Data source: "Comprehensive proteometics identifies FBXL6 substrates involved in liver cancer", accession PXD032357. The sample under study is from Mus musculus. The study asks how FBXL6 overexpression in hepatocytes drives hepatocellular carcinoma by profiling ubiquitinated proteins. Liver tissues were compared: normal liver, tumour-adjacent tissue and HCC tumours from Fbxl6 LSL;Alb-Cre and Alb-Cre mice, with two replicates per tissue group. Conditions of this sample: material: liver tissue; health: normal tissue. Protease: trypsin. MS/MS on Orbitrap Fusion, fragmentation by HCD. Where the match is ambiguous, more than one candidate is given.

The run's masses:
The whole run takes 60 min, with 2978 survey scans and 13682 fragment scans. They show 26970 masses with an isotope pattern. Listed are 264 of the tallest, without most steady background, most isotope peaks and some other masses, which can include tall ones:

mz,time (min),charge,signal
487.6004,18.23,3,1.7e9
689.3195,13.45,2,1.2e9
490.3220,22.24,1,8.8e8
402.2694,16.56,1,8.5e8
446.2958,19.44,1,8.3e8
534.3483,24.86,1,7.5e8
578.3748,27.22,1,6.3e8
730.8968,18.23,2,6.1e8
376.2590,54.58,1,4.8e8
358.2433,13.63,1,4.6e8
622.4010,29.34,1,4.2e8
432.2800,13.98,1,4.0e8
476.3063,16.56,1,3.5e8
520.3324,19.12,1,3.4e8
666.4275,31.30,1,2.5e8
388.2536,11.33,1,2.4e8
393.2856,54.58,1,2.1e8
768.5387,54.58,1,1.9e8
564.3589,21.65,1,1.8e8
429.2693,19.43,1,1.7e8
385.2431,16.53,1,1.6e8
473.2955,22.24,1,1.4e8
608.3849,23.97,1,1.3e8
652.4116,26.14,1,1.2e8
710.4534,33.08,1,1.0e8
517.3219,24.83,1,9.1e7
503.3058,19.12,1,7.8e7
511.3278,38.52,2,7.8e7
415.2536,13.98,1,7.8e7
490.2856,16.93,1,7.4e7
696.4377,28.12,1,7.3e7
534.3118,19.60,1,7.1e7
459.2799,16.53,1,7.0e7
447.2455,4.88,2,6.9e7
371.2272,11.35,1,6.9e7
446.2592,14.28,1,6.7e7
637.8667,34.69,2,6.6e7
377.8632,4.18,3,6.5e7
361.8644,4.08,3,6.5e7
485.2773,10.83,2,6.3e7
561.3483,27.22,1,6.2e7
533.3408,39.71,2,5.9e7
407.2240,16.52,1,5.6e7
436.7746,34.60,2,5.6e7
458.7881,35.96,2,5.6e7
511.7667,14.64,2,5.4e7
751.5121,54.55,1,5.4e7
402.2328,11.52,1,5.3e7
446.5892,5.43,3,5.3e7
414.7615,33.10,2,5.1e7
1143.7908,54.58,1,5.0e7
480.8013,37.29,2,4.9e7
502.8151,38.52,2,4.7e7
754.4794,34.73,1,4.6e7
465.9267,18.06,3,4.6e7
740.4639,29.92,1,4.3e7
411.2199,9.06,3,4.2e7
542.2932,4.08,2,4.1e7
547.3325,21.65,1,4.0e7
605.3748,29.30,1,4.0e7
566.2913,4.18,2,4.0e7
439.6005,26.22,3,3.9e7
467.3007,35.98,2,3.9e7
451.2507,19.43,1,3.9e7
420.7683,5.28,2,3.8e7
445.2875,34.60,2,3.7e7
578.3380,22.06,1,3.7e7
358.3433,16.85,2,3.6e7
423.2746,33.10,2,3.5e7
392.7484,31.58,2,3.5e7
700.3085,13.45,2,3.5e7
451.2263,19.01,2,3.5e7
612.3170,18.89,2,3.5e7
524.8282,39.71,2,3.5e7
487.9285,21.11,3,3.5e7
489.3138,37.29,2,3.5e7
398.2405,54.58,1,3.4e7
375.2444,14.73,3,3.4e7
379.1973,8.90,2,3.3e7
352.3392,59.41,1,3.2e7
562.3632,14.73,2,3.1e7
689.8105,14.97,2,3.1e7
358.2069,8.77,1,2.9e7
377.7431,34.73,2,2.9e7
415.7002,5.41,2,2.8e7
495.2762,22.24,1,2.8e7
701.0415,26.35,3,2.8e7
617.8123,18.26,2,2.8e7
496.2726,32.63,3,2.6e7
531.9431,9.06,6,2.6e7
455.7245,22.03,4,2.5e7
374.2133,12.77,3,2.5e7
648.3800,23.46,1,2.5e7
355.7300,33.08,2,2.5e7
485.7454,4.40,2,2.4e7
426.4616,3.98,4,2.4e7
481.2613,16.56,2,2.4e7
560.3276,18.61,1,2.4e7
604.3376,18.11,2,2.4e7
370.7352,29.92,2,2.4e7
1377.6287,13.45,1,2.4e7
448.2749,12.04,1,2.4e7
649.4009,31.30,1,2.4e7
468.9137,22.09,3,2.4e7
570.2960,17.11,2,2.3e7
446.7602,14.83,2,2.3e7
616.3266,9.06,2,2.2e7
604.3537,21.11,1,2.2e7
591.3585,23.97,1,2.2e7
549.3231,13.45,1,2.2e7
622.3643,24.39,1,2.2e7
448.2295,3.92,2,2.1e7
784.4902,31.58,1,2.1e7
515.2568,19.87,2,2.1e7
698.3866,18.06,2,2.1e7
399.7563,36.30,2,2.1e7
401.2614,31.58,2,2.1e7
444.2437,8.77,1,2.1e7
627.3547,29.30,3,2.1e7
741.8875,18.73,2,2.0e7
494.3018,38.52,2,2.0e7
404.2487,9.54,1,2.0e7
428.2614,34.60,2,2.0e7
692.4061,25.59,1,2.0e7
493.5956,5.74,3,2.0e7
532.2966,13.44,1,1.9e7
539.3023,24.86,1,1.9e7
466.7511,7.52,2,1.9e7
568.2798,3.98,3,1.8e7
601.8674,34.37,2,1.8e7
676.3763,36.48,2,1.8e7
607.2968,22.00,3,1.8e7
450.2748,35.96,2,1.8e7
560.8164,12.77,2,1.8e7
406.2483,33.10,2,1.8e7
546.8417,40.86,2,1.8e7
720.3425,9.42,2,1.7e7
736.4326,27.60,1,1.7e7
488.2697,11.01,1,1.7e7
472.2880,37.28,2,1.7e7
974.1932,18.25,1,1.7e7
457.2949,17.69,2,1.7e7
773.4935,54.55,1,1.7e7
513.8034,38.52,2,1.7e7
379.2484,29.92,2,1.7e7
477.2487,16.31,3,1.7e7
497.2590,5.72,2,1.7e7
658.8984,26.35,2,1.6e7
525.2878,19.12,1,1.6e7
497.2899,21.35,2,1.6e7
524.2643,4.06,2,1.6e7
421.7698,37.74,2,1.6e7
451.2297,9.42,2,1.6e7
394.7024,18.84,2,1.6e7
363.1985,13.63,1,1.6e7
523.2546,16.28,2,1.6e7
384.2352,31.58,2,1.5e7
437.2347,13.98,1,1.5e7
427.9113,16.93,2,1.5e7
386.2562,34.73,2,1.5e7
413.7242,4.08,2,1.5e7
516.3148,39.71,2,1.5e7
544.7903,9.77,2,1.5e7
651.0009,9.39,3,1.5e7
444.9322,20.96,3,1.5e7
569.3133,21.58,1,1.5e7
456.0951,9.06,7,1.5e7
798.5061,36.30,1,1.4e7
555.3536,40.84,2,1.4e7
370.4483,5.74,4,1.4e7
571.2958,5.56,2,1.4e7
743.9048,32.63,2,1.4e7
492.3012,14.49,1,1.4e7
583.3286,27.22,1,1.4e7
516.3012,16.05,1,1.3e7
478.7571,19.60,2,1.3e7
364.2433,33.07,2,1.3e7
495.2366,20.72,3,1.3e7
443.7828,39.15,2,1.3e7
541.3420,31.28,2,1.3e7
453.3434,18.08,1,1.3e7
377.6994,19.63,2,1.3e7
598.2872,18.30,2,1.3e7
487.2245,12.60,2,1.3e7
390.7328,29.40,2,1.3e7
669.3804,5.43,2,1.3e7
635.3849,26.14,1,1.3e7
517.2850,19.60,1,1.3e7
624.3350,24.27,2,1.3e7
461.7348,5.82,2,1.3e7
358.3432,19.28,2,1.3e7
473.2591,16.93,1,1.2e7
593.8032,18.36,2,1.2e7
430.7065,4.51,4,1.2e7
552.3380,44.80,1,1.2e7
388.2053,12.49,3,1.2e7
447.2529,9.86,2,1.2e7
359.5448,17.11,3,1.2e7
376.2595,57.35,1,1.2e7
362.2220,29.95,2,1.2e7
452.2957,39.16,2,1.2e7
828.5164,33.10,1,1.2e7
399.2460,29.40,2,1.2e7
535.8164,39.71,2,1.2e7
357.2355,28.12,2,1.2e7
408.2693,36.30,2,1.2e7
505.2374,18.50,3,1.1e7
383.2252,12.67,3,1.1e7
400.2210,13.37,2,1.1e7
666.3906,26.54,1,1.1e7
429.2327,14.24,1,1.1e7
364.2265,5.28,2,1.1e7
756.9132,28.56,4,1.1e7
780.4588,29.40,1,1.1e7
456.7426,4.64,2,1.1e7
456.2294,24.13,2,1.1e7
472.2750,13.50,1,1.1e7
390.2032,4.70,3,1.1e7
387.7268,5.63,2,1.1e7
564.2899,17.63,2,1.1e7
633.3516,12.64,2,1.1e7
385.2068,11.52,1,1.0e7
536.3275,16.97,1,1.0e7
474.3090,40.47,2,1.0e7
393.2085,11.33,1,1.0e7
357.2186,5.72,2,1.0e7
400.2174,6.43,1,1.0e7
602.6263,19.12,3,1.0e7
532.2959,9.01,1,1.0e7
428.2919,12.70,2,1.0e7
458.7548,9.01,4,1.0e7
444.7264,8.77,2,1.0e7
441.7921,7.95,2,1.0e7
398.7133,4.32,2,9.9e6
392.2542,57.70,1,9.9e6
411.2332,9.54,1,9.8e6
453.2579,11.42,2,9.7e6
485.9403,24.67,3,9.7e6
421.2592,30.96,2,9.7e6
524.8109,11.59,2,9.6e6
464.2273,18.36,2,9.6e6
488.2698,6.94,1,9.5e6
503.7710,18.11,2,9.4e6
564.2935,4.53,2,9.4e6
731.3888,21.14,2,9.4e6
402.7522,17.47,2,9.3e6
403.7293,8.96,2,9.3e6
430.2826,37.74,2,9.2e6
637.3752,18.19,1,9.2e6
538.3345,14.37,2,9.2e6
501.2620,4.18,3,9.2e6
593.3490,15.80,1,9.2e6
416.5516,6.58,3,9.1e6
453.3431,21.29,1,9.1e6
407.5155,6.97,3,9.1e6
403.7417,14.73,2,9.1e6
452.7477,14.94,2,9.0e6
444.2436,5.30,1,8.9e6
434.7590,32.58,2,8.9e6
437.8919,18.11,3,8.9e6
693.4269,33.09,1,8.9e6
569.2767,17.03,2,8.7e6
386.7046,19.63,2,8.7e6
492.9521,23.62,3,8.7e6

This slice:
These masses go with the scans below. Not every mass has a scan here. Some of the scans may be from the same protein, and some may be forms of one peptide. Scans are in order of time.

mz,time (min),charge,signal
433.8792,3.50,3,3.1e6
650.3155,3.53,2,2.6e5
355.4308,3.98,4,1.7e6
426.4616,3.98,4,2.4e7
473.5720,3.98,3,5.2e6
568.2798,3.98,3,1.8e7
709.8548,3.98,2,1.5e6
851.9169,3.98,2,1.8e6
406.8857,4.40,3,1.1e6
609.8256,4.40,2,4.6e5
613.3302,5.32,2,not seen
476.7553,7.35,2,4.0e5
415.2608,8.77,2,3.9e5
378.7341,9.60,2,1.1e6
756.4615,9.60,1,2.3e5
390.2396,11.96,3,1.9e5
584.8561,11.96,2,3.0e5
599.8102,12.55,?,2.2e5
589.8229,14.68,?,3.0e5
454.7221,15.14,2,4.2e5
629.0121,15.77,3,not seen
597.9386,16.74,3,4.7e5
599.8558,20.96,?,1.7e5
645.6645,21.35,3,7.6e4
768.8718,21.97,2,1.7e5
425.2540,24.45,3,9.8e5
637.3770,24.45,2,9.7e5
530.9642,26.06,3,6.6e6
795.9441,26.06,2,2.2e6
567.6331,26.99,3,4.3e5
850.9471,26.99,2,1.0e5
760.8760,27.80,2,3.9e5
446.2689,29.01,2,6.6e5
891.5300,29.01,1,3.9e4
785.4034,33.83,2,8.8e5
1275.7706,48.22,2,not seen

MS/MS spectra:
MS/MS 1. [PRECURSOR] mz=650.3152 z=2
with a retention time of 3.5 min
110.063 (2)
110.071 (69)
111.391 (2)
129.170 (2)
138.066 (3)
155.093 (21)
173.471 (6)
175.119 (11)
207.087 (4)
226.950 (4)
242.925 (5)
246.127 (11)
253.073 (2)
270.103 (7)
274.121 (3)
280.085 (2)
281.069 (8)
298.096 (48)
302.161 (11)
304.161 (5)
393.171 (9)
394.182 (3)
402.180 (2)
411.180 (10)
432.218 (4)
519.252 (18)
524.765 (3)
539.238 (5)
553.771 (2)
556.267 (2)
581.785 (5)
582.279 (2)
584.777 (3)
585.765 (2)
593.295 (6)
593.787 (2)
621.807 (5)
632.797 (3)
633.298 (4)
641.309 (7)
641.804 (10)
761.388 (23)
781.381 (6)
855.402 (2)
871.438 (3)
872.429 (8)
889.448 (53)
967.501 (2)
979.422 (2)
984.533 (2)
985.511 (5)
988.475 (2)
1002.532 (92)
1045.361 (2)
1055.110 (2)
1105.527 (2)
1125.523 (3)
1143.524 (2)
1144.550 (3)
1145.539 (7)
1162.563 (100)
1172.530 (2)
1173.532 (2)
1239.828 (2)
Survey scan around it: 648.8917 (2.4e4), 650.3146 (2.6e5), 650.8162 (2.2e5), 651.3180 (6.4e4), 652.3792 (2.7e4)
Peak assignments:
175.119 y1 +R
304.161 y2 +E
432.218 y3 +Q
519.252 y4 +S
761.388 y5 +K(gg)
889.448 y6 +Q
1002.532 y7 +I
1162.563 y8 +C(cam)
581.785 y8^2+
298.096 b2 +HC(cam)
411.180 b3 +I
539.238 b4 +Q
781.381 b5 +K(gg)
871.438 y6-H2O
872.429 y6-NH3
985.511 y7-NH3
1144.550 y8-H2O
1145.539 y8-NH3
280.085 b2-H2O
393.171 b3-H2O
270.103 a2
641.309 prec-H2O^2+
641.804 prec-NH3^2+
246.127 C(cam)I-CO internal
274.121 C(cam)I internal
402.180 C(cam)IQ internal
110.071 imm. H
Call: HC(cam)IQK(gg)SQER (confident)

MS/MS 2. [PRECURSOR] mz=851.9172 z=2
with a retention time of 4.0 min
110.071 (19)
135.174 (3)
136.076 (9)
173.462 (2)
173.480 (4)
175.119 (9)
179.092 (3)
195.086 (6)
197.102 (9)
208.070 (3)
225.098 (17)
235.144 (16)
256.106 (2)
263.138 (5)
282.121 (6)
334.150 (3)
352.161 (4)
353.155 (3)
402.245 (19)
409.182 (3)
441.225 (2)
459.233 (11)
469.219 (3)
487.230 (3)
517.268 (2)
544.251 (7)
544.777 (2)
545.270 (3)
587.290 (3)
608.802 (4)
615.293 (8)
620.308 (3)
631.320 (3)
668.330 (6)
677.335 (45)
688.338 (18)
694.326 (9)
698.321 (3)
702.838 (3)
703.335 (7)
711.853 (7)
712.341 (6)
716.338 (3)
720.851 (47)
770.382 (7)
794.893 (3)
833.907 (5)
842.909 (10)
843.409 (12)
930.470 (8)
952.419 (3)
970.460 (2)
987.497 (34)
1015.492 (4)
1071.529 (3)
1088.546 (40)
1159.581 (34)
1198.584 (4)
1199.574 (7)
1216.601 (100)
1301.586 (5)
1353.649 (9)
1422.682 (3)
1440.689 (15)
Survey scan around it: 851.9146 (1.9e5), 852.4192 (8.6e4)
Peak assignments:
175.119 y1 +R
402.245 y3 +QV
517.268 y4 +D
631.320 y5 +N
688.338 y6 +G
930.470 y7 +K(gg)
987.497 y8 +G
1088.546 y9 +T
544.777 y9^2+
1159.581 y10 +A
1216.601 y11 +G
608.802 y11^2+
1353.649 y12 +H
677.335 y12^2+
1440.689 y13 +S
720.851 y13^2+
770.382 y14^2+ +V
263.138 b2 +YV
487.230 b4 +SH
544.251 b5 +G
615.293 b6 +A
716.338 b7 +T
1015.492 b9 +GK(gg)
1301.586 b12 +GND
970.460 y8-NH3
1071.529 y9-NH3
1198.584 y11-H2O
1199.574 y11-NH3
668.330 y12-H2O^2+
1422.682 y13-H2O
711.853 y13-H2O^2+
712.341 y13-NH3^2+
469.219 b4-H2O
698.321 b7-H2O
235.144 a2
459.233 a4
587.290 a6
842.909 prec-H2O^2+
843.409 prec-NH3^2+
195.086 HG internal
197.102 SH-CO internal
225.098 SH internal
282.121 SHG internal
353.155 SHGA internal
110.071 imm. H
136.076 imm. Y
Call: YVSHGATGK(gg)GNDQVR (confident)

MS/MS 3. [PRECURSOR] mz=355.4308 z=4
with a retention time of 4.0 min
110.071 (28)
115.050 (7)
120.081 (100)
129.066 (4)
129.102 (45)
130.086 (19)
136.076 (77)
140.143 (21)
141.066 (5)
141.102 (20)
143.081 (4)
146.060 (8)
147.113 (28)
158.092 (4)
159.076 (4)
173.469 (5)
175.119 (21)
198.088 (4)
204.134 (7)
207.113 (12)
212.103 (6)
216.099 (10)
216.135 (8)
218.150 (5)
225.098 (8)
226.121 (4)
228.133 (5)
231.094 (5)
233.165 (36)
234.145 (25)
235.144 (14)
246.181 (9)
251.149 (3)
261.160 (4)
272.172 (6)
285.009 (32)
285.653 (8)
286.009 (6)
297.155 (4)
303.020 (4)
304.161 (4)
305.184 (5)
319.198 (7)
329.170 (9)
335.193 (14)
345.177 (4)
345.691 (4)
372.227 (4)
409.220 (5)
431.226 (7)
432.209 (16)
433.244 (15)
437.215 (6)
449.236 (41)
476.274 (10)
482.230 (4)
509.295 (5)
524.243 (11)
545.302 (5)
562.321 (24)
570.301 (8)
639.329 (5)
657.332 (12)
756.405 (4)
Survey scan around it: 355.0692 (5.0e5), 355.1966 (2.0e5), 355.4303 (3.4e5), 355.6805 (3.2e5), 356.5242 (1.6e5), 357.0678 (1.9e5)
Peak assignments:
147.113 y1 +K
204.134 y2 +G
305.184 y3 +T
433.244 y5 +GA
570.301 y6 +H
285.653 y6^2+
657.332 y7 +S
329.170 y7^2+
756.405 y8 +V
129.102 y1-H2O
130.086 y1-NH3
639.329 y7-H2O
482.230 b4-H2O
159.076 a2
110.071 imm. H
136.076 imm. Y
Call: EGAK(gg)YVSHGATGK (confident)

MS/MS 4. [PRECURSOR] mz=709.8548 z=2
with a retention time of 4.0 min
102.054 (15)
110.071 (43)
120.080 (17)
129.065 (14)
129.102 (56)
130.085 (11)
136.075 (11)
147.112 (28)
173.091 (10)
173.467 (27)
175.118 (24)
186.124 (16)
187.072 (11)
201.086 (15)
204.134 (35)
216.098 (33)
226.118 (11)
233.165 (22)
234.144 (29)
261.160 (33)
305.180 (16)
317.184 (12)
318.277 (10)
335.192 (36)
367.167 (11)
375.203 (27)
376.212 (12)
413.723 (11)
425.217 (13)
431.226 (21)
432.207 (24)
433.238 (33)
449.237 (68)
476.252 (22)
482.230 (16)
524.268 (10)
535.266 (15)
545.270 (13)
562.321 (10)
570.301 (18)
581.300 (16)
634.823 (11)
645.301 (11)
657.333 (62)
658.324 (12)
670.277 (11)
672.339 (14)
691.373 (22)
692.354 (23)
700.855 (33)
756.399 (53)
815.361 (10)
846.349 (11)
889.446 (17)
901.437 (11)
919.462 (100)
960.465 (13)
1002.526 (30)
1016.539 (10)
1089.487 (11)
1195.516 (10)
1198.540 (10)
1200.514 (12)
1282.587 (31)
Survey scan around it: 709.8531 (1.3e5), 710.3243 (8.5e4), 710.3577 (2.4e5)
Same neutral mass as scan 3, at another charge and at about the same time. The peaks in common include scan 3's y1, y2, y3, y5, y6, y7 and y8.
Peak assignments:
147.112 y1 +K
204.134 y2 +G
305.180 y3 +T
376.212 y4 +A
433.238 y5 +G
570.301 y6 +H
657.333 y7 +S
756.399 y8 +V
919.462 y9 +Y
581.300 y10^2+ +K(gg)
187.072 b2 +EG
129.102 y1-H2O
130.085 y1-NH3
186.124 y2-H2O
901.437 y9-H2O
482.230 b4-H2O
645.301 b5-H2O
1198.540 b11-NH3
102.054 a1
700.855 prec-H2O^2+
110.071 imm. H
136.075 imm. Y
Call: EGAK(gg)YVSHGATGK (confident)

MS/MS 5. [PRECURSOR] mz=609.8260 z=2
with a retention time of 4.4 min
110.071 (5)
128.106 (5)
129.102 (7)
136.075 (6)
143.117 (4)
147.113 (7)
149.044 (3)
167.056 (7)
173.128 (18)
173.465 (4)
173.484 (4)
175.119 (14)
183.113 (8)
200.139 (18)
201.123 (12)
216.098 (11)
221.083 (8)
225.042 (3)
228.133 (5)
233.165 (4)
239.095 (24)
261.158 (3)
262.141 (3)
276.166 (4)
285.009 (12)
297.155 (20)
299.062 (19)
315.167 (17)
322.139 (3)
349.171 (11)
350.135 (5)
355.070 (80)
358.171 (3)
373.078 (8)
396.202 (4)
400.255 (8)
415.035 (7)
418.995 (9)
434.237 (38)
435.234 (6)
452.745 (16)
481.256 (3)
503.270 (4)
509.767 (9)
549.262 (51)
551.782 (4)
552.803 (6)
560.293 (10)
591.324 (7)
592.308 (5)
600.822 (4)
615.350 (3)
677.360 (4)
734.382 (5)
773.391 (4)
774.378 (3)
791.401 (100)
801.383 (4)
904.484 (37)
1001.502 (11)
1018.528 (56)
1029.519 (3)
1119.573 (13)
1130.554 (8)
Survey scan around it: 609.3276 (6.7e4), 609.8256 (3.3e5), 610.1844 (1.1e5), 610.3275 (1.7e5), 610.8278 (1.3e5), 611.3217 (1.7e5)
Peak assignments:
175.119 y1 +R
276.166 y2 +T
434.237 y4 +GT
549.262 y5 +D
791.401 y6 +K(gg)
396.202 y6^2+
904.484 y7 +I
452.745 y7^2+
1018.528 y8 +N
509.767 y8^2+
1119.573 y9 +T
560.293 y9^2+
201.123 b2 +VT
315.167 b3 +N
773.391 y6-H2O
774.378 y6-NH3
1001.502 y8-NH3
551.782 y9-NH3^2+
183.113 b2-H2O
297.155 b3-H2O
173.128 a2
600.822 prec-H2O^2+
200.139 NI-CO internal
216.098 TN internal
228.133 NI internal
358.171 K(gg)D internal
Call: VTNIK(gg)DGTTR (confident)

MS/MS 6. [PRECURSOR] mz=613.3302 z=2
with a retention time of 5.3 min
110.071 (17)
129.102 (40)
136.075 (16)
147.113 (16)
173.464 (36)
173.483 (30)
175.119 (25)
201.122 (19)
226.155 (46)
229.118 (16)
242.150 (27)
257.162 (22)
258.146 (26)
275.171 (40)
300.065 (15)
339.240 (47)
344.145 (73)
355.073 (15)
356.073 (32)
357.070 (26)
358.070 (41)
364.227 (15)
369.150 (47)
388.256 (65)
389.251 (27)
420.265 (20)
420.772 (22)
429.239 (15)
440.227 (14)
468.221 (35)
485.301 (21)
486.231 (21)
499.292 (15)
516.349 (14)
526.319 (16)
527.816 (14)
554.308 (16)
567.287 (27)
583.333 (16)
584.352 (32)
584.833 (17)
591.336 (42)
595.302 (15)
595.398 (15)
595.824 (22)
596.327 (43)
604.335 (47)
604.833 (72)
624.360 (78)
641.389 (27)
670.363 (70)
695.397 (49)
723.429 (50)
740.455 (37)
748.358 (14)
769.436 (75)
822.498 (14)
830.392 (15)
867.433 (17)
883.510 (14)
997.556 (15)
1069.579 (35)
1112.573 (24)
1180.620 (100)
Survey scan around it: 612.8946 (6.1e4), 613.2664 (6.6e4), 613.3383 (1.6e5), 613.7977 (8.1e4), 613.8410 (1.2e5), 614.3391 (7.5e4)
Peak assignments:
147.113 y1 +K
389.251 y2 +K(gg)
526.319 y3 +H
583.333 y4 +G
670.363 y5 +S
769.436 y6 +V
997.556 y8 +DI
1112.573 y9 +D
229.118 b2 +ID
344.145 b3 +D
129.102 y1-H2O
201.122 a2
604.335 prec-H2O^2+
110.071 imm. H
Call: IDDIVSGHK(gg)K (confident)

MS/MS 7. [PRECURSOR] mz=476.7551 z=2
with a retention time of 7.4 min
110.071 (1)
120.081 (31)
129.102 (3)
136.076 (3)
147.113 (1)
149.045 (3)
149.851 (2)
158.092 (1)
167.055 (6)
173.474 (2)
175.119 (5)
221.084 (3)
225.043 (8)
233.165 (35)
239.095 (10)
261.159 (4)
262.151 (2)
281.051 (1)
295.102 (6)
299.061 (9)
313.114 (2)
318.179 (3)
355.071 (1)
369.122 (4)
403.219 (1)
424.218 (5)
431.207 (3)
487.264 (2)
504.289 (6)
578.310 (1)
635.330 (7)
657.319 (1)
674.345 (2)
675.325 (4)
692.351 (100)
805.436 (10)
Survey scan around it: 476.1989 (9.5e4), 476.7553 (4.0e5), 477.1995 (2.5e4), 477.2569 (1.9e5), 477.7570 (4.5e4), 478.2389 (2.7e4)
Peak assignments:
175.119 y1 +R
262.151 y2 +S
504.289 y3 +K(gg)
635.330 y4 +M
692.351 y5 +G
805.436 y6 +I
403.219 y6^2+
261.159 b2 +FI
318.179 b3 +G
158.092 y1-NH3
487.264 y3-NH3
675.325 y5-NH3
431.207 b4-H2O
233.165 a2
120.081 imm. F
Call: FIGMK(gg)SR (confident)

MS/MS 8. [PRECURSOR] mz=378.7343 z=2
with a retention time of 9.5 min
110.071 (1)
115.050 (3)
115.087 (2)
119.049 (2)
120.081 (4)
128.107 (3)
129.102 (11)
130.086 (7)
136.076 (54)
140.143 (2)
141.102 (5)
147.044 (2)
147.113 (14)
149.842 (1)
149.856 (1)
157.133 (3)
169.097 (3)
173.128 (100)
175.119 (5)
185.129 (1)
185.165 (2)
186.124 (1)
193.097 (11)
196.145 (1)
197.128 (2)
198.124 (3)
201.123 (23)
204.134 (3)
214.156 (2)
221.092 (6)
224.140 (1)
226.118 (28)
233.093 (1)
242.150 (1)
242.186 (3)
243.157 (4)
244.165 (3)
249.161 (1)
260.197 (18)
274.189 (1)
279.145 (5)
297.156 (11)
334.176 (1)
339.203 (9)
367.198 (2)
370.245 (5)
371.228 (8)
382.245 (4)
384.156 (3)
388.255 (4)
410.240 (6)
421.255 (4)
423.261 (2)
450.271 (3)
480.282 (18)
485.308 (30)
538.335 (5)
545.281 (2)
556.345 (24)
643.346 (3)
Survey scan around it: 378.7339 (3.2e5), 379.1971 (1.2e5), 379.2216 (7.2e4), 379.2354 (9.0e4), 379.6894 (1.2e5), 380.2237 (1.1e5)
Peak assignments:
147.113 y1 +K
260.197 y2 +I
388.255 y3 +Q
485.308 y4 +P
243.157 y4^2+
556.345 y5 +A
201.123 b2 +SL
129.102 y1-H2O
130.086 y1-NH3
242.186 y2-H2O
370.245 y3-H2O
371.228 y3-NH3
173.128 a2
244.165 a3
141.102 AP-CO internal
157.133 LA-CO internal
169.097 AP internal
185.129 LA internal
198.124 PQ-CO internal
214.156 QI-CO internal
226.118 PQ internal
242.150 QI internal
297.156 APQ internal
339.203 PQI internal
410.240 LAPQ internal
Call: SLAPQIK (confident)

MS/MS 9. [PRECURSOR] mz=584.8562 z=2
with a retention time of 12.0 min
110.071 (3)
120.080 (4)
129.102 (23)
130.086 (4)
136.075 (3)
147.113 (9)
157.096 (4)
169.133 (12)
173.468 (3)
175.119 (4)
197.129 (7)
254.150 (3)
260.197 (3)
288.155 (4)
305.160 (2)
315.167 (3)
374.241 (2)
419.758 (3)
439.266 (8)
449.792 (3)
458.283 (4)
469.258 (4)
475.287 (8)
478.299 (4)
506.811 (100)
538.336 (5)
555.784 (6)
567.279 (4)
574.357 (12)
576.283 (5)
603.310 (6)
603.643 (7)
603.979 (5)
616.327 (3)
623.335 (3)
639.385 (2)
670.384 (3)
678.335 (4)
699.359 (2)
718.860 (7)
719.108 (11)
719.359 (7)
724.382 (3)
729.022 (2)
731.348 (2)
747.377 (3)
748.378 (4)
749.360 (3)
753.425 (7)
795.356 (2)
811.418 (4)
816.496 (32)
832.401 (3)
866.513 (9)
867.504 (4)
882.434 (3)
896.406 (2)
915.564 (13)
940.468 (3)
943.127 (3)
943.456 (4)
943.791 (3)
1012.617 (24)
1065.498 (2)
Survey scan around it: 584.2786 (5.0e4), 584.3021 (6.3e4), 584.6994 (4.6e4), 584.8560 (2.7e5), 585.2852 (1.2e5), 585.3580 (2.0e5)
Peak assignments:
147.113 y1 +K
260.197 y2 +I
374.241 y3 +N
475.287 y4 +T
574.357 y5 +V
816.496 y6 +K(gg)
915.564 y7 +V
458.283 y7^2+
1012.617 y8 +P
506.811 y8^2+
157.096 b2 +GV
254.150 b3 +P
130.086 y1-NH3
129.102 a2
169.133 VP-CO internal
197.129 VP internal
315.167 VTN internal
439.266 PVK(gg) internal
538.336 VPVK(gg) internal
639.385 PVK(gg)VT internal
753.425 PVK(gg)VTN internal
Call: GVPVK(gg)VTNIK (confident)

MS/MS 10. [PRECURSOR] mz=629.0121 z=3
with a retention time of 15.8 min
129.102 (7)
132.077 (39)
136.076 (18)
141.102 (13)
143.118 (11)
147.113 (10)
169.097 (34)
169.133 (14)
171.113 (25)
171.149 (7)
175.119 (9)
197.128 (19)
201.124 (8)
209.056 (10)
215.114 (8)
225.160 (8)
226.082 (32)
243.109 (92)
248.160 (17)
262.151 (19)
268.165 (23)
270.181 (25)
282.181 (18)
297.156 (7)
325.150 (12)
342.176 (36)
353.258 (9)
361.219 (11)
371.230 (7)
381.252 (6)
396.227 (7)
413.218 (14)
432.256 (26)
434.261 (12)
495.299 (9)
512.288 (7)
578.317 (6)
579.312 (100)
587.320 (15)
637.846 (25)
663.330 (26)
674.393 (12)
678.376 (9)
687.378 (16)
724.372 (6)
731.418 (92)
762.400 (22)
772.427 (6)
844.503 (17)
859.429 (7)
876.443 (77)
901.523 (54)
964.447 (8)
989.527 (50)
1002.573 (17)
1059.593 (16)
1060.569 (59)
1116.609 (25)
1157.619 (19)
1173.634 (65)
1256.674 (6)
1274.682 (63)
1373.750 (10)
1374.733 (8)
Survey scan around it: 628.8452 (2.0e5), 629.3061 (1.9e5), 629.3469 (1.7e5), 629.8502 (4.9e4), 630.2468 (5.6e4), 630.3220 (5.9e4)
Peak assignments:
175.119 y1 +R
262.151 y2 +S
361.219 y3 +V
432.256 y4 +A
674.393 y5 +K(gg)
731.418 y6 +G
844.503 y7 +I
901.523 y8 +G
1002.573 y9 +T
1059.593 y10 +G
1116.609 y11 +G
1173.634 y12 +G
587.320 y12^2+
1274.682 y13 +T
637.846 y13^2+
1373.750 y14 +V
687.378 y14^2+
772.427 y16^2+ +AV
243.109 b2 +NQ
342.176 b3 +V
413.218 b4 +A
512.288 b5 +V
578.317 y12-H2O^2+
1256.674 y13-H2O
678.376 y14-H2O^2+
226.082 b2-NH3
325.150 b3-NH3
215.114 a2
143.118 VA-CO internal
171.113 VA internal
201.124 VT internal
270.181 VAV internal
371.230 AVVT internal
Call: NQVAVVTGGGTGIGK(gg)AVSR (confident)

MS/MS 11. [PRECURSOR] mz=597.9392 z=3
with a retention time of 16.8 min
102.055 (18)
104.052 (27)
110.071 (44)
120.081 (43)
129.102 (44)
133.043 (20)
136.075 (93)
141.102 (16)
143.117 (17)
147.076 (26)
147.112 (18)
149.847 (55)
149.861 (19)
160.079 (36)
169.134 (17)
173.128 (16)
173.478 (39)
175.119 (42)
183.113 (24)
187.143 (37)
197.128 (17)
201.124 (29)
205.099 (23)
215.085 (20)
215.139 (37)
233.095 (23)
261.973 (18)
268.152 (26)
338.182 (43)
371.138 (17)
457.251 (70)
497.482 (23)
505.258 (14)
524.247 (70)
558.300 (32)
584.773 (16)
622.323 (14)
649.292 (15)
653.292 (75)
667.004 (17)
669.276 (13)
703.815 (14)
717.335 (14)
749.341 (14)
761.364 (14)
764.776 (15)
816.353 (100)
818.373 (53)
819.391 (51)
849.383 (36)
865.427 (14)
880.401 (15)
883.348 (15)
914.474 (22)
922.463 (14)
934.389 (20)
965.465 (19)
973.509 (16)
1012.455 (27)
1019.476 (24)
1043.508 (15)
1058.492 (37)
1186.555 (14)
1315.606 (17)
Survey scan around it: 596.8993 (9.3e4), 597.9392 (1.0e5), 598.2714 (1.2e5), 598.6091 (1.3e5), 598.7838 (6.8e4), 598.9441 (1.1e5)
Peak assignments:
175.119 y1 +R
338.182 y2 +Y
524.247 y4 +GE
653.292 y5 +E
816.353 y6 +Y
1058.492 y7 +K(gg)
1186.555 y8 +Q
233.095 b2 +MT
584.773 y8-H2O^2+
649.292 y9-H2O^2+
215.085 b2-H2O
205.099 a2
102.055 imm. E
104.052 imm. M
136.075 imm. Y
Call: MTIMEQK(gg)YEGEYR (confident)

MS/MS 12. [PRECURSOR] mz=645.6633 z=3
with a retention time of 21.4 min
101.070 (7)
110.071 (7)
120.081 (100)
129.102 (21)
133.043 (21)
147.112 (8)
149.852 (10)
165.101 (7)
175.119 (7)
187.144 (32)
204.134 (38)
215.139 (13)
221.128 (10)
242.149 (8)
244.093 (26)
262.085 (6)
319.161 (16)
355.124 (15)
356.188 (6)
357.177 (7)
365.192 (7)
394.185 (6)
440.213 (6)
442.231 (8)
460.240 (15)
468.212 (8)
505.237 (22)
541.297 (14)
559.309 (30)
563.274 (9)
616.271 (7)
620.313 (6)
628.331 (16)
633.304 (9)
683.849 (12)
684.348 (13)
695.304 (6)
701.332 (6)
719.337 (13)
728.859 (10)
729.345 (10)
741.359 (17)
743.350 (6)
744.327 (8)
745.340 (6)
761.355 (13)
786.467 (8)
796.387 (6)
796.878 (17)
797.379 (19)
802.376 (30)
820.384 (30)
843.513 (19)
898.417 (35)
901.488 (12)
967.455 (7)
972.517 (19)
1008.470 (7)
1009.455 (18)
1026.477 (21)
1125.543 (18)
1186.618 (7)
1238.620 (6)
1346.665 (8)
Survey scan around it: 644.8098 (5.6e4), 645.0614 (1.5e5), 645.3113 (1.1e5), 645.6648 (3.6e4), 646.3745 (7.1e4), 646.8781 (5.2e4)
Peak assignments:
175.119 y1 +R
786.467 y5
901.488 y6 +D
972.517 y7 +A
1186.618 y9 +DV
1346.665 y10 +C(cam)
215.139 b2 +TL
728.859 y11-H2O^2+
729.345 y11-NH3^2+
187.144 a2
101.070 imm. Q
120.081 imm. F
133.043 imm. C(cam)
Call: TLFVQC(cam)DVADQK(gg)QLR (confident)

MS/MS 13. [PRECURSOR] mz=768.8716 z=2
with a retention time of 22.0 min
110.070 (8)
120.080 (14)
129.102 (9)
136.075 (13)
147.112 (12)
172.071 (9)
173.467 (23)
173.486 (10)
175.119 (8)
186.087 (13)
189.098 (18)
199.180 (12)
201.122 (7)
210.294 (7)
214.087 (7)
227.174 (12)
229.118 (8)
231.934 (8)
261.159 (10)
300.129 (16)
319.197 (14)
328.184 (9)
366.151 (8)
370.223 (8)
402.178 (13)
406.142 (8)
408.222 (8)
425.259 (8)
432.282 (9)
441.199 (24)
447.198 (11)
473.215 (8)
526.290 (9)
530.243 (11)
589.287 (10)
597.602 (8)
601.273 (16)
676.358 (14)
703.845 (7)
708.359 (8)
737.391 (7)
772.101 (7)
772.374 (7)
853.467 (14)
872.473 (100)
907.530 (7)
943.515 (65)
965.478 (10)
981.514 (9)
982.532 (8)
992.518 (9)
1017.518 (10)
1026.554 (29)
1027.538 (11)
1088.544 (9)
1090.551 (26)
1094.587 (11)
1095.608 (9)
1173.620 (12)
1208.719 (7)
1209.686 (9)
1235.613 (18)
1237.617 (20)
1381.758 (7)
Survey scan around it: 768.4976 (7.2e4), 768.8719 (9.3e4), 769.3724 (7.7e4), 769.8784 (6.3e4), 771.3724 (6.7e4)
Peak assignments:
147.112 y1 +K
319.197 y3 +TA
432.282 y4 +I
676.358 y6 +ED
872.473 y8 +PV
943.515 y9 +A
1090.551 y10 +M(ox)
1237.617 y11 +F
172.071 b3 +GGG
300.129 b4 +Q
447.198 b5 +F
129.102 y1-H2O
201.122 y2-NH3
1026.554 y10-CH4SO
1173.620 y11-CH4SO
601.273 b7-CH4SO
366.151 FM(ox)A internal
441.199 PVED internal
120.080 imm. F
Call: GGGQFM(ox)APVEDITAK (confident)

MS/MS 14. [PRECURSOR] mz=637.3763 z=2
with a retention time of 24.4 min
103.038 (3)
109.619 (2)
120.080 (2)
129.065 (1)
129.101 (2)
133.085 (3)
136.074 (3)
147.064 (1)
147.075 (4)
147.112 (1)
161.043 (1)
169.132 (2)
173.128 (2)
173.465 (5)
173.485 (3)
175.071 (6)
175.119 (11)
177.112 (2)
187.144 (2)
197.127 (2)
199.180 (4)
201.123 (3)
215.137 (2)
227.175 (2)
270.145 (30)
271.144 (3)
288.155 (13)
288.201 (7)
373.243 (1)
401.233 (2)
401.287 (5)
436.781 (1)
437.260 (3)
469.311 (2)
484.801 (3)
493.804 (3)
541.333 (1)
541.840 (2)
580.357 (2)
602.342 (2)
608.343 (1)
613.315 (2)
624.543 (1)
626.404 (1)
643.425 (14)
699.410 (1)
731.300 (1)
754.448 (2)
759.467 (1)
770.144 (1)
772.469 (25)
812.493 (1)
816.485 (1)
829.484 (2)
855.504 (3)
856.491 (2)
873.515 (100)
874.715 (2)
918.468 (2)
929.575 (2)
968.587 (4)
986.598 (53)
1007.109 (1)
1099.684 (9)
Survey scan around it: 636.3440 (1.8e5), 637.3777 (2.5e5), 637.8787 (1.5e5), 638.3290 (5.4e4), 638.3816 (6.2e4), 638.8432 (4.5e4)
Peak assignments:
175.119 y1 +R
288.201 y2 +L
401.287 y3 +L
643.425 y4 +K(gg)
772.469 y5 +E
873.515 y6 +T
437.260 y6^2+
986.598 y7 +L
493.804 y7^2+
1099.684 y8 +L
175.071 b2 +SS
288.155 b3 +L
626.404 y4-NH3
855.504 y6-H2O
856.491 y6-NH3
968.587 y7-H2O
484.801 y7-H2O^2+
270.145 b3-H2O
613.315 b6-H2O
147.075 a2
173.128 SL-CO internal
187.144 LT-CO internal
197.127 LT-H2O internal
199.180 LL-CO internal
201.123 SL internal
215.137 LT internal
227.175 LL internal
469.311 K(gg)LL internal
Call: SSLLTEK(gg)LLR (confident)

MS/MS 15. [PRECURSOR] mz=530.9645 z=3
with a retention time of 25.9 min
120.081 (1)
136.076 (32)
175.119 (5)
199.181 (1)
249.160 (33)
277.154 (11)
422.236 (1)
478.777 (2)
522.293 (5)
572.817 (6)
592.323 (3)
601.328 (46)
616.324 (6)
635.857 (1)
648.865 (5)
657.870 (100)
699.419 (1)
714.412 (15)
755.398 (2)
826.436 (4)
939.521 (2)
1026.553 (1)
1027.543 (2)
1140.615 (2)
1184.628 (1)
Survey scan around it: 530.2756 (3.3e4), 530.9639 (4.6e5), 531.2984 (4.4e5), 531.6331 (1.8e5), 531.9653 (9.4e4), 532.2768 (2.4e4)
Peak assignments:
175.119 y1 +R
616.324 y5
422.236 y7^2+ +AR
478.777 y8^2+ +L
522.293 y9^2+ +S
572.817 y10^2+ +T
601.328 y11^2+ +G
657.870 y12^2+ +L
714.412 y13^2+ +L
277.154 b2 +YL
755.398 y6-NH3
826.436 y7-NH3
939.521 y8-NH3
1026.553 y9-NH3
1184.628 y11-NH3
592.323 y11-H2O^2+
648.865 y12-H2O^2+
249.160 a2
136.076 imm. Y
Call: YLLGTSLARPC(cam)IAR (confident)

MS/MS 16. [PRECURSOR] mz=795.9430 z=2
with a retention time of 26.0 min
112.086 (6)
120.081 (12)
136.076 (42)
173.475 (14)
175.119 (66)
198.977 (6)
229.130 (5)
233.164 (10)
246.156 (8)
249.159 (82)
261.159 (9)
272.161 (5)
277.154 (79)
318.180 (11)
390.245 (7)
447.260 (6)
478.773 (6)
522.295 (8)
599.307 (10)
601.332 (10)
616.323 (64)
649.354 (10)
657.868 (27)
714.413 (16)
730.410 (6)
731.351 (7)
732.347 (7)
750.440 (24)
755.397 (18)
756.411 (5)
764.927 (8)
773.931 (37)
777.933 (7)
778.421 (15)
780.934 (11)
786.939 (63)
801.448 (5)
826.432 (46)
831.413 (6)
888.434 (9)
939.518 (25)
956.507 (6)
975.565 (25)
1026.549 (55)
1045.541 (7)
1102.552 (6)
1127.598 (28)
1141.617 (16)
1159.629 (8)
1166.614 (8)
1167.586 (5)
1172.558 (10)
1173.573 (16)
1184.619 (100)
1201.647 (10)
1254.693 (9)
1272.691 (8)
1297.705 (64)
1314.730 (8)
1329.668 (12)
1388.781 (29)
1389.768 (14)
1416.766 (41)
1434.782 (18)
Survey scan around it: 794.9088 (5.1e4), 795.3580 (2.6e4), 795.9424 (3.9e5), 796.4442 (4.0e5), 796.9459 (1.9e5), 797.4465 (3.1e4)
The same neutral mass as scan 15, at another charge and at about the same time. Recurring here: that scan's b2, y1, y5, y8^2+, y9^2+, y11^2+, y12^2+ and y13^2+.
Peak assignments:
175.119 y1 +R
246.156 y2 +A
616.323 y5 +PC(cam)I
478.773 y8^2+ +LAR
522.295 y9^2+ +S
1201.647 y11 +GT
601.332 y11^2+
1314.730 y12 +L
657.868 y12^2+
714.413 y13^2+ +L
277.154 b2 +YL
447.260 b4 +LG
975.565 b9
1416.766 b13
229.130 y2-NH3
755.397 y6-NH3
826.432 y7-NH3
939.518 y8-NH3
1026.549 y9-NH3
1127.598 y10-NH3
1184.619 y11-NH3
1297.705 y12-NH3
649.354 y12-NH3^2+
730.410 b7-H2O
801.448 b8-H2O
249.159 a2
786.939 prec-H2O^2+
272.161 LGT internal
112.086 imm. R-NH3
136.076 imm. Y
Call: YLLGTSLARPC(cam)IAR (confident)

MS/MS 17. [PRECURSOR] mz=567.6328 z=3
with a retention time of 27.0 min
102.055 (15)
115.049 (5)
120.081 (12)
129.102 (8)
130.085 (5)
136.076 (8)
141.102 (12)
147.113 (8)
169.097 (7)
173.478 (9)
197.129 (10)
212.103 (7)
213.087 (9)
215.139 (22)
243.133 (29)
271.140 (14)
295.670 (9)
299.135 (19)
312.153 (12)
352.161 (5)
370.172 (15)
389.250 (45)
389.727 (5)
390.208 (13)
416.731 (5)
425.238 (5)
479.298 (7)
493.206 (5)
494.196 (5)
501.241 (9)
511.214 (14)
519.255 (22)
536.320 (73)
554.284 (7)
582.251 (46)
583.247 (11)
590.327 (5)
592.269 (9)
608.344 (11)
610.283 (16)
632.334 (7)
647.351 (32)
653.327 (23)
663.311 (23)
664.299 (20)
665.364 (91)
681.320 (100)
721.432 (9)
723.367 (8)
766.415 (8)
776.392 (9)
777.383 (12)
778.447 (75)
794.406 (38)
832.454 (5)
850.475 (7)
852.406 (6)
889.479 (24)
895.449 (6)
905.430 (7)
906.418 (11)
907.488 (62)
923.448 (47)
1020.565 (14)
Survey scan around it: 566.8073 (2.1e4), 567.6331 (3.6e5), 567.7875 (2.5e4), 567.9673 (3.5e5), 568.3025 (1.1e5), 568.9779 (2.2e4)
Peak assignments:
147.113 y1 +K
389.250 y2 +K(gg)
536.320 y3 +F
665.364 y4 +E
778.447 y5 +I
389.727 y5^2+
907.488 y6 +E
1020.565 y7 +L
169.097 b2 +AP
370.172 b4 +NS
582.251 b6 +PD
681.320 b7 +V
794.406 b8 +L
923.448 b9 +E
129.102 y1-H2O
130.085 y1-NH3
647.351 y4-H2O
889.479 y6-H2O
352.161 b4-H2O
663.311 b7-H2O
664.299 b7-NH3
776.392 b8-H2O
777.383 b8-NH3
905.430 b9-H2O
906.418 b9-NH3
141.102 a2
653.327 a7
766.415 a8
895.449 a9
212.103 PN internal
213.087 PD internal
215.139 LE-CO internal
243.133 LE internal
299.135 PNS internal
312.153 PDV internal
425.238 PDVL internal
511.214 PNSPD internal
519.255 EFK(gg) internal
554.284 PDVLE internal
610.283 PNSPDV internal
102.055 imm. E
120.081 imm. F
Call: APNSPDVLEIEFK(gg)K (confident)

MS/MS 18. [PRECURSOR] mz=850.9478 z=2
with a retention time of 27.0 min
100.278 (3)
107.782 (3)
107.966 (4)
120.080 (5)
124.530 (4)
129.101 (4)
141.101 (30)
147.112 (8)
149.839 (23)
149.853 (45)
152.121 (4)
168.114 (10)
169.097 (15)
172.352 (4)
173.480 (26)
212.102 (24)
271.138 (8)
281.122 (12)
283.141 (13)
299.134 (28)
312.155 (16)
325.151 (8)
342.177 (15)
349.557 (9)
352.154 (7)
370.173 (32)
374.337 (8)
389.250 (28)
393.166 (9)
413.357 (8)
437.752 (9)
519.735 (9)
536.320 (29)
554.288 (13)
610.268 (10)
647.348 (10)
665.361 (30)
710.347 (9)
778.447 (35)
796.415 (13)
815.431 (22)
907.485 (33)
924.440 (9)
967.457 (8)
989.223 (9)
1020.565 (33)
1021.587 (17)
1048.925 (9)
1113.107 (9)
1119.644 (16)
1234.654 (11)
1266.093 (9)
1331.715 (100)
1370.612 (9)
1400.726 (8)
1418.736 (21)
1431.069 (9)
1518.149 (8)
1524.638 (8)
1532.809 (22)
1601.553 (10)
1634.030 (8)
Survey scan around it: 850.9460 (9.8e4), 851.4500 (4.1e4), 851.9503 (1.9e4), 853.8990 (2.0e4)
The same neutral mass as scan 17, in a different charge state and at about the same time. Shared peaks include that scan's b4, y1, y2, y3, y4, y5, y6 and y7.
Peak assignments:
147.112 y1 +K
389.250 y2 +K(gg)
536.320 y3 +F
665.361 y4 +E
778.447 y5 +I
907.485 y6 +E
1020.565 y7 +L
1119.644 y8 +V
1234.654 y9 +D
1331.715 y10 +P
1418.736 y11 +S
1532.809 y12 +N
815.431 y13^2+ +P
169.097 b2 +AP
283.141 b3 +N
370.173 b4 +S
129.101 y1-H2O
647.348 y4-H2O
1400.726 y11-H2O
141.101 a2
342.177 a4
212.102 PN internal
281.122 PNS-H2O internal
299.134 PNS internal
312.155 PDV internal
120.080 imm. F
Call: APNSPDVLEIEFK(gg)K (confident)

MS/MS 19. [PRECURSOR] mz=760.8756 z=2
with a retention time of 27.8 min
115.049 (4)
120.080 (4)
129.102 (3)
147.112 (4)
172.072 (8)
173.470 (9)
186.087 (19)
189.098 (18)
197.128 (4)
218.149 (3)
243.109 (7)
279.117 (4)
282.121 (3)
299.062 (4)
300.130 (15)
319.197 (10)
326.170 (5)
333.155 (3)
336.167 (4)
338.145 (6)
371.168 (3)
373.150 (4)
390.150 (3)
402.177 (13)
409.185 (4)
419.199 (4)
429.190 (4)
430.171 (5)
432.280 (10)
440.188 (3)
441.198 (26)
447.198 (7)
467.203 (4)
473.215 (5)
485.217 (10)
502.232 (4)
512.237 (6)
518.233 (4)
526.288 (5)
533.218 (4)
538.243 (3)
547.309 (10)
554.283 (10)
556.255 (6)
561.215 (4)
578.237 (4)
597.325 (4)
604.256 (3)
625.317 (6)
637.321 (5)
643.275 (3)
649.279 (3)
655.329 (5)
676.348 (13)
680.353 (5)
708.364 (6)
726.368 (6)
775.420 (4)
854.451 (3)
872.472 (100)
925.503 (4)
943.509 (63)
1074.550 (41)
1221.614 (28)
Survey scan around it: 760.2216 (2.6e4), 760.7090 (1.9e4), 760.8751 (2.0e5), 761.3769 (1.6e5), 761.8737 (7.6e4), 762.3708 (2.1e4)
Relative to scan 13, this peptide measures about 15.99 Da lighter. The peaks in common include that scan's b4, b5, y1, y3, y4, y6, y8 and y9. Moved by the same mass: that scan's y10 to 1074.550, y11 to 1221.614.
Peak assignments:
147.112 y1 +K
218.149 y2 +A
319.197 y3 +T
432.280 y4 +I
547.309 y5 +D
676.348 y6 +E
775.420 y7 +V
872.472 y8 +P
943.509 y9 +A
1074.550 y10 +M
1221.614 y11 +F
115.049 b2 +GG
172.072 b3 +G
300.130 b4 +Q
447.198 b5 +F
578.237 b6 +M
649.279 b7 +A
129.102 y1-H2O
854.451 y8-H2O
925.503 y9-H2O
282.121 b4-H2O
429.190 b5-H2O
430.171 b5-NH3
561.215 b6-NH3
186.087 GQ internal
197.128 PV internal
243.109 GGQ internal
279.117 FM internal
326.170 PVE internal
333.155 GQF internal
441.198 PVED internal
554.283 PVEDI internal
655.329 PVEDIT internal
120.080 imm. F
Call: GGGQFMAPVEDITAK (confident)

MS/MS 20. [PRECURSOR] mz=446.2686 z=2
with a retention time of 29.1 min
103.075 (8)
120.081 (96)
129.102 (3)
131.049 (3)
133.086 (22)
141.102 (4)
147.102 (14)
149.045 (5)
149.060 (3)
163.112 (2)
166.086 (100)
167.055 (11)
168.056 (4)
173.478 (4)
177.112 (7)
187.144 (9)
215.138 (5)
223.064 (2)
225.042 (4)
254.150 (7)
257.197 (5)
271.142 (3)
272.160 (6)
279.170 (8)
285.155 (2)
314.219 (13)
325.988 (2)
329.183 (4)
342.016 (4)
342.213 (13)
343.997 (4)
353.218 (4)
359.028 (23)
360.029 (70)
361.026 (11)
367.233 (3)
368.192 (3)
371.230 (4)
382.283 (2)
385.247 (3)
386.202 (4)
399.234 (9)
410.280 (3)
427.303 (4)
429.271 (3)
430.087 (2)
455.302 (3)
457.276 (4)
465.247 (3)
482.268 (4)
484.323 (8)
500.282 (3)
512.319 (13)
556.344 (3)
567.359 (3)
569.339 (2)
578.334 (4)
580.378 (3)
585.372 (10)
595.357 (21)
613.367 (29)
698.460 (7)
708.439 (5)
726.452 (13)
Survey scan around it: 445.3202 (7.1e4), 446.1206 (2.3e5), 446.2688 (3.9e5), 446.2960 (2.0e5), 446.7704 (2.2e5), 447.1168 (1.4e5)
Peak assignments:
166.086 y1 +F
279.170 y2 +L
342.213 b2 +K(gg)V
399.234 b3 +G
512.319 b4 +I
613.367 b5 +T
726.452 b6 +L
595.357 b5-H2O
708.439 b6-H2O
314.219 a2
484.323 a4
585.372 a5
698.460 a6
187.144 IT-CO internal
215.138 IT internal
254.150 GIT-H2O internal
272.160 GIT internal
371.230 VGIT internal
385.247 GITL internal
120.081 imm. F
Call: K(gg)VGITLF (confident)

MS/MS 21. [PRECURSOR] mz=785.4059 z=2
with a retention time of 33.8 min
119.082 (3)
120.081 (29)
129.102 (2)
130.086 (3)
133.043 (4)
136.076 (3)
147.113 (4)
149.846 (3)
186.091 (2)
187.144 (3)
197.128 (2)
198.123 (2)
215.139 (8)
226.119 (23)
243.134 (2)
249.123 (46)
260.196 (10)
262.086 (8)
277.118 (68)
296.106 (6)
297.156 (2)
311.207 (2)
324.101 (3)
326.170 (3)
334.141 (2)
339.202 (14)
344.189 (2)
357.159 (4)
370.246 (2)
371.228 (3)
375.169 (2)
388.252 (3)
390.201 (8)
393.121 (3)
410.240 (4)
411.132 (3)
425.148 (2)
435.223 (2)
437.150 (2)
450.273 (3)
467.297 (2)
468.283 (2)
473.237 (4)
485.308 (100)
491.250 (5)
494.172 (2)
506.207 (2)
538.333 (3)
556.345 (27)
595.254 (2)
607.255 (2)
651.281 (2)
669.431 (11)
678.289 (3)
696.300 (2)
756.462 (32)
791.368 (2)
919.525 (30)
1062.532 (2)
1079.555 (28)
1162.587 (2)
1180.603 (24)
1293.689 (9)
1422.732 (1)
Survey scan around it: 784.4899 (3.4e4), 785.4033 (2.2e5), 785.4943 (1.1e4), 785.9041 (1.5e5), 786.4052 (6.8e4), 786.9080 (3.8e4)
Relative to scan 8, this peptide measures about 813.34 Da heavier. The peaks in common include that scan's y1, y2, y3, y4 and y5.
Peak assignments:
147.113 y1 +K
260.196 y2 +I
388.252 y3 +Q
485.308 y4 +P
556.345 y5 +A
669.431 y6 +L
756.462 y7 +S
919.525 y8 +Y
1079.555 y9 +C(cam)
1180.603 y10 +T
1293.689 y11 +L
1422.732 y12 +E
277.118 b2 +FE
390.201 b3 +L
491.250 b4 +T
651.281 b5 +C(cam)
129.102 y1-H2O
130.086 y1-NH3
370.246 y3-H2O
371.228 y3-NH3
467.297 y4-H2O
468.283 y4-NH3
1062.532 y9-NH3
1162.587 y10-H2O
473.237 b4-H2O
249.123 a2
187.144 LT-CO internal
197.128 LT-H2O internal
198.123 PQ-CO internal
215.139 LT internal
226.119 PQ internal
243.134 EL internal
262.086 TC(cam) internal
296.106 C(cam)Y-CO internal
297.156 APQ internal
324.101 C(cam)Y internal
339.202 PQI internal
357.159 LTC(cam)-H2O internal
375.169 LTC(cam) internal
393.121 C(cam)YS-H2O internal
410.240 LAPQ internal
411.132 C(cam)YS internal
425.148 TC(cam)Y internal
435.223 YSLA internal
120.081 imm. F
133.043 imm. C(cam)
136.076 imm. Y
Call: FELTC(cam)YSLAPQIK (confident)

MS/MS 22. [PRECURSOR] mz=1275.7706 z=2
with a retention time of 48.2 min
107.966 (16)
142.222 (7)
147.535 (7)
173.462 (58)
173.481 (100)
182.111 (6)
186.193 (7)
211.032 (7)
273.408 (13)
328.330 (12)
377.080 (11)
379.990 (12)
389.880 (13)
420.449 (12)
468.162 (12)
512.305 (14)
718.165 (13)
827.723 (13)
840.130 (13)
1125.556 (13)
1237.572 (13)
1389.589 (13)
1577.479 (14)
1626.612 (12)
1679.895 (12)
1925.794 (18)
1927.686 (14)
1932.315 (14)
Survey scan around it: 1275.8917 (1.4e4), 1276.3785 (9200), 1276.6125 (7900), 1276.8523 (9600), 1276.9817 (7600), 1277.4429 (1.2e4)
Peak assignments: -
Call: no peptide assigned

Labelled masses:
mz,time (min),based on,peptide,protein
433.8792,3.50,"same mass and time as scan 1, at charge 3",HC(cam)IQK(gg)SQER,Ass1
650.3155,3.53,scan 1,HC(cam)IQK(gg)SQER,Ass1
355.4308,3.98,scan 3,EGAK(gg)YVSHGATGK,Ass1
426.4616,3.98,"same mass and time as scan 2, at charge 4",YVSHGATGK(gg)GNDQVR,Ass1
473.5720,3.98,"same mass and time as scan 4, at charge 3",EGAK(gg)YVSHGATGK,Ass1
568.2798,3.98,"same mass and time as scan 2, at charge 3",YVSHGATGK(gg)GNDQVR,Ass1
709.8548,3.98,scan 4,EGAK(gg)YVSHGATGK,Ass1
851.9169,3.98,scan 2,YVSHGATGK(gg)GNDQVR,Ass1
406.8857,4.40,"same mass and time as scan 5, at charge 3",VTNIK(gg)DGTTR,Ass1
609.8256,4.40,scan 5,VTNIK(gg)DGTTR,Ass1
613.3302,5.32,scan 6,IDDIVSGHK(gg)K,Cct3
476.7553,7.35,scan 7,FIGMK(gg)SR,Ass1
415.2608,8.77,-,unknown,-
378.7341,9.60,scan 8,SLAPQIK,Ass1
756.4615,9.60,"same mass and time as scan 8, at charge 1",SLAPQIK,Ass1
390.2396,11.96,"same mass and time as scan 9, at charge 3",GVPVK(gg)VTNIK,Ass1
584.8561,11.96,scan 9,GVPVK(gg)VTNIK,Ass1
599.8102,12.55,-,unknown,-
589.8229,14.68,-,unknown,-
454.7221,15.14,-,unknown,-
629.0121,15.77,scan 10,NQVAVVTGGGTGIGK(gg)AVSR,Pecr
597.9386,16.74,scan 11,MTIMEQK(gg)YEGEYR,Abcd3
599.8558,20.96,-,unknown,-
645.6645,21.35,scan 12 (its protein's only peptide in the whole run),TLFVQC(cam)DVADQK(gg)QLR,Hpgd (rests on one peptide)
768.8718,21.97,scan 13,GGGQFM(ox)APVEDITAK,Pecr
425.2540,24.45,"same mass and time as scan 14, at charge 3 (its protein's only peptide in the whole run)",SSLLTEK(gg)LLR,Huwe1 (rests on one peptide)
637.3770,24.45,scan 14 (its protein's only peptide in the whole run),SSLLTEK(gg)LLR,Huwe1 (rests on one peptide)
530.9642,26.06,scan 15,YLLGTSLARPC(cam)IAR,Ass1
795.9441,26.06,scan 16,YLLGTSLARPC(cam)IAR,Ass1
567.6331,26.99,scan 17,APNSPDVLEIEFK(gg)K,Ass1
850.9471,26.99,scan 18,APNSPDVLEIEFK(gg)K,Ass1
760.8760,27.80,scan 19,GGGQFMAPVEDITAK,Pecr
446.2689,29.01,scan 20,K(gg)VGITLF,Abcd3
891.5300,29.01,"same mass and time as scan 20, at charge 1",K(gg)VGITLF,Abcd3
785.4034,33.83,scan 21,FELTC(cam)YSLAPQIK,Ass1
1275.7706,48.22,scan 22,unknown,-

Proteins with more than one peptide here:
- Scans 1, 2, 3, 4, 5, 7, 8, 9, 15, 16, 17, 18 and 21: 10 peptides of Argininosuccinate synthase (Ass1, P16460). These scans cover residues 87-100, 109-140, 216-244, 273-279 and 336-344 of its 412 residues.
- Scans 10, 13 and 19: 2 peptides of Peroxisomal trans-2-enoyl-CoA reductase (Pecr, Q99MZ7). These scans cover residues 18-36 and 108-122 of its 303 residues.
- Scans 11 and 20: 2 peptides of ATP-binding cassette sub-family D member 3 (Abcd3, P55096). These scans cover residues 254-266 and 615-621 of its 659 residues.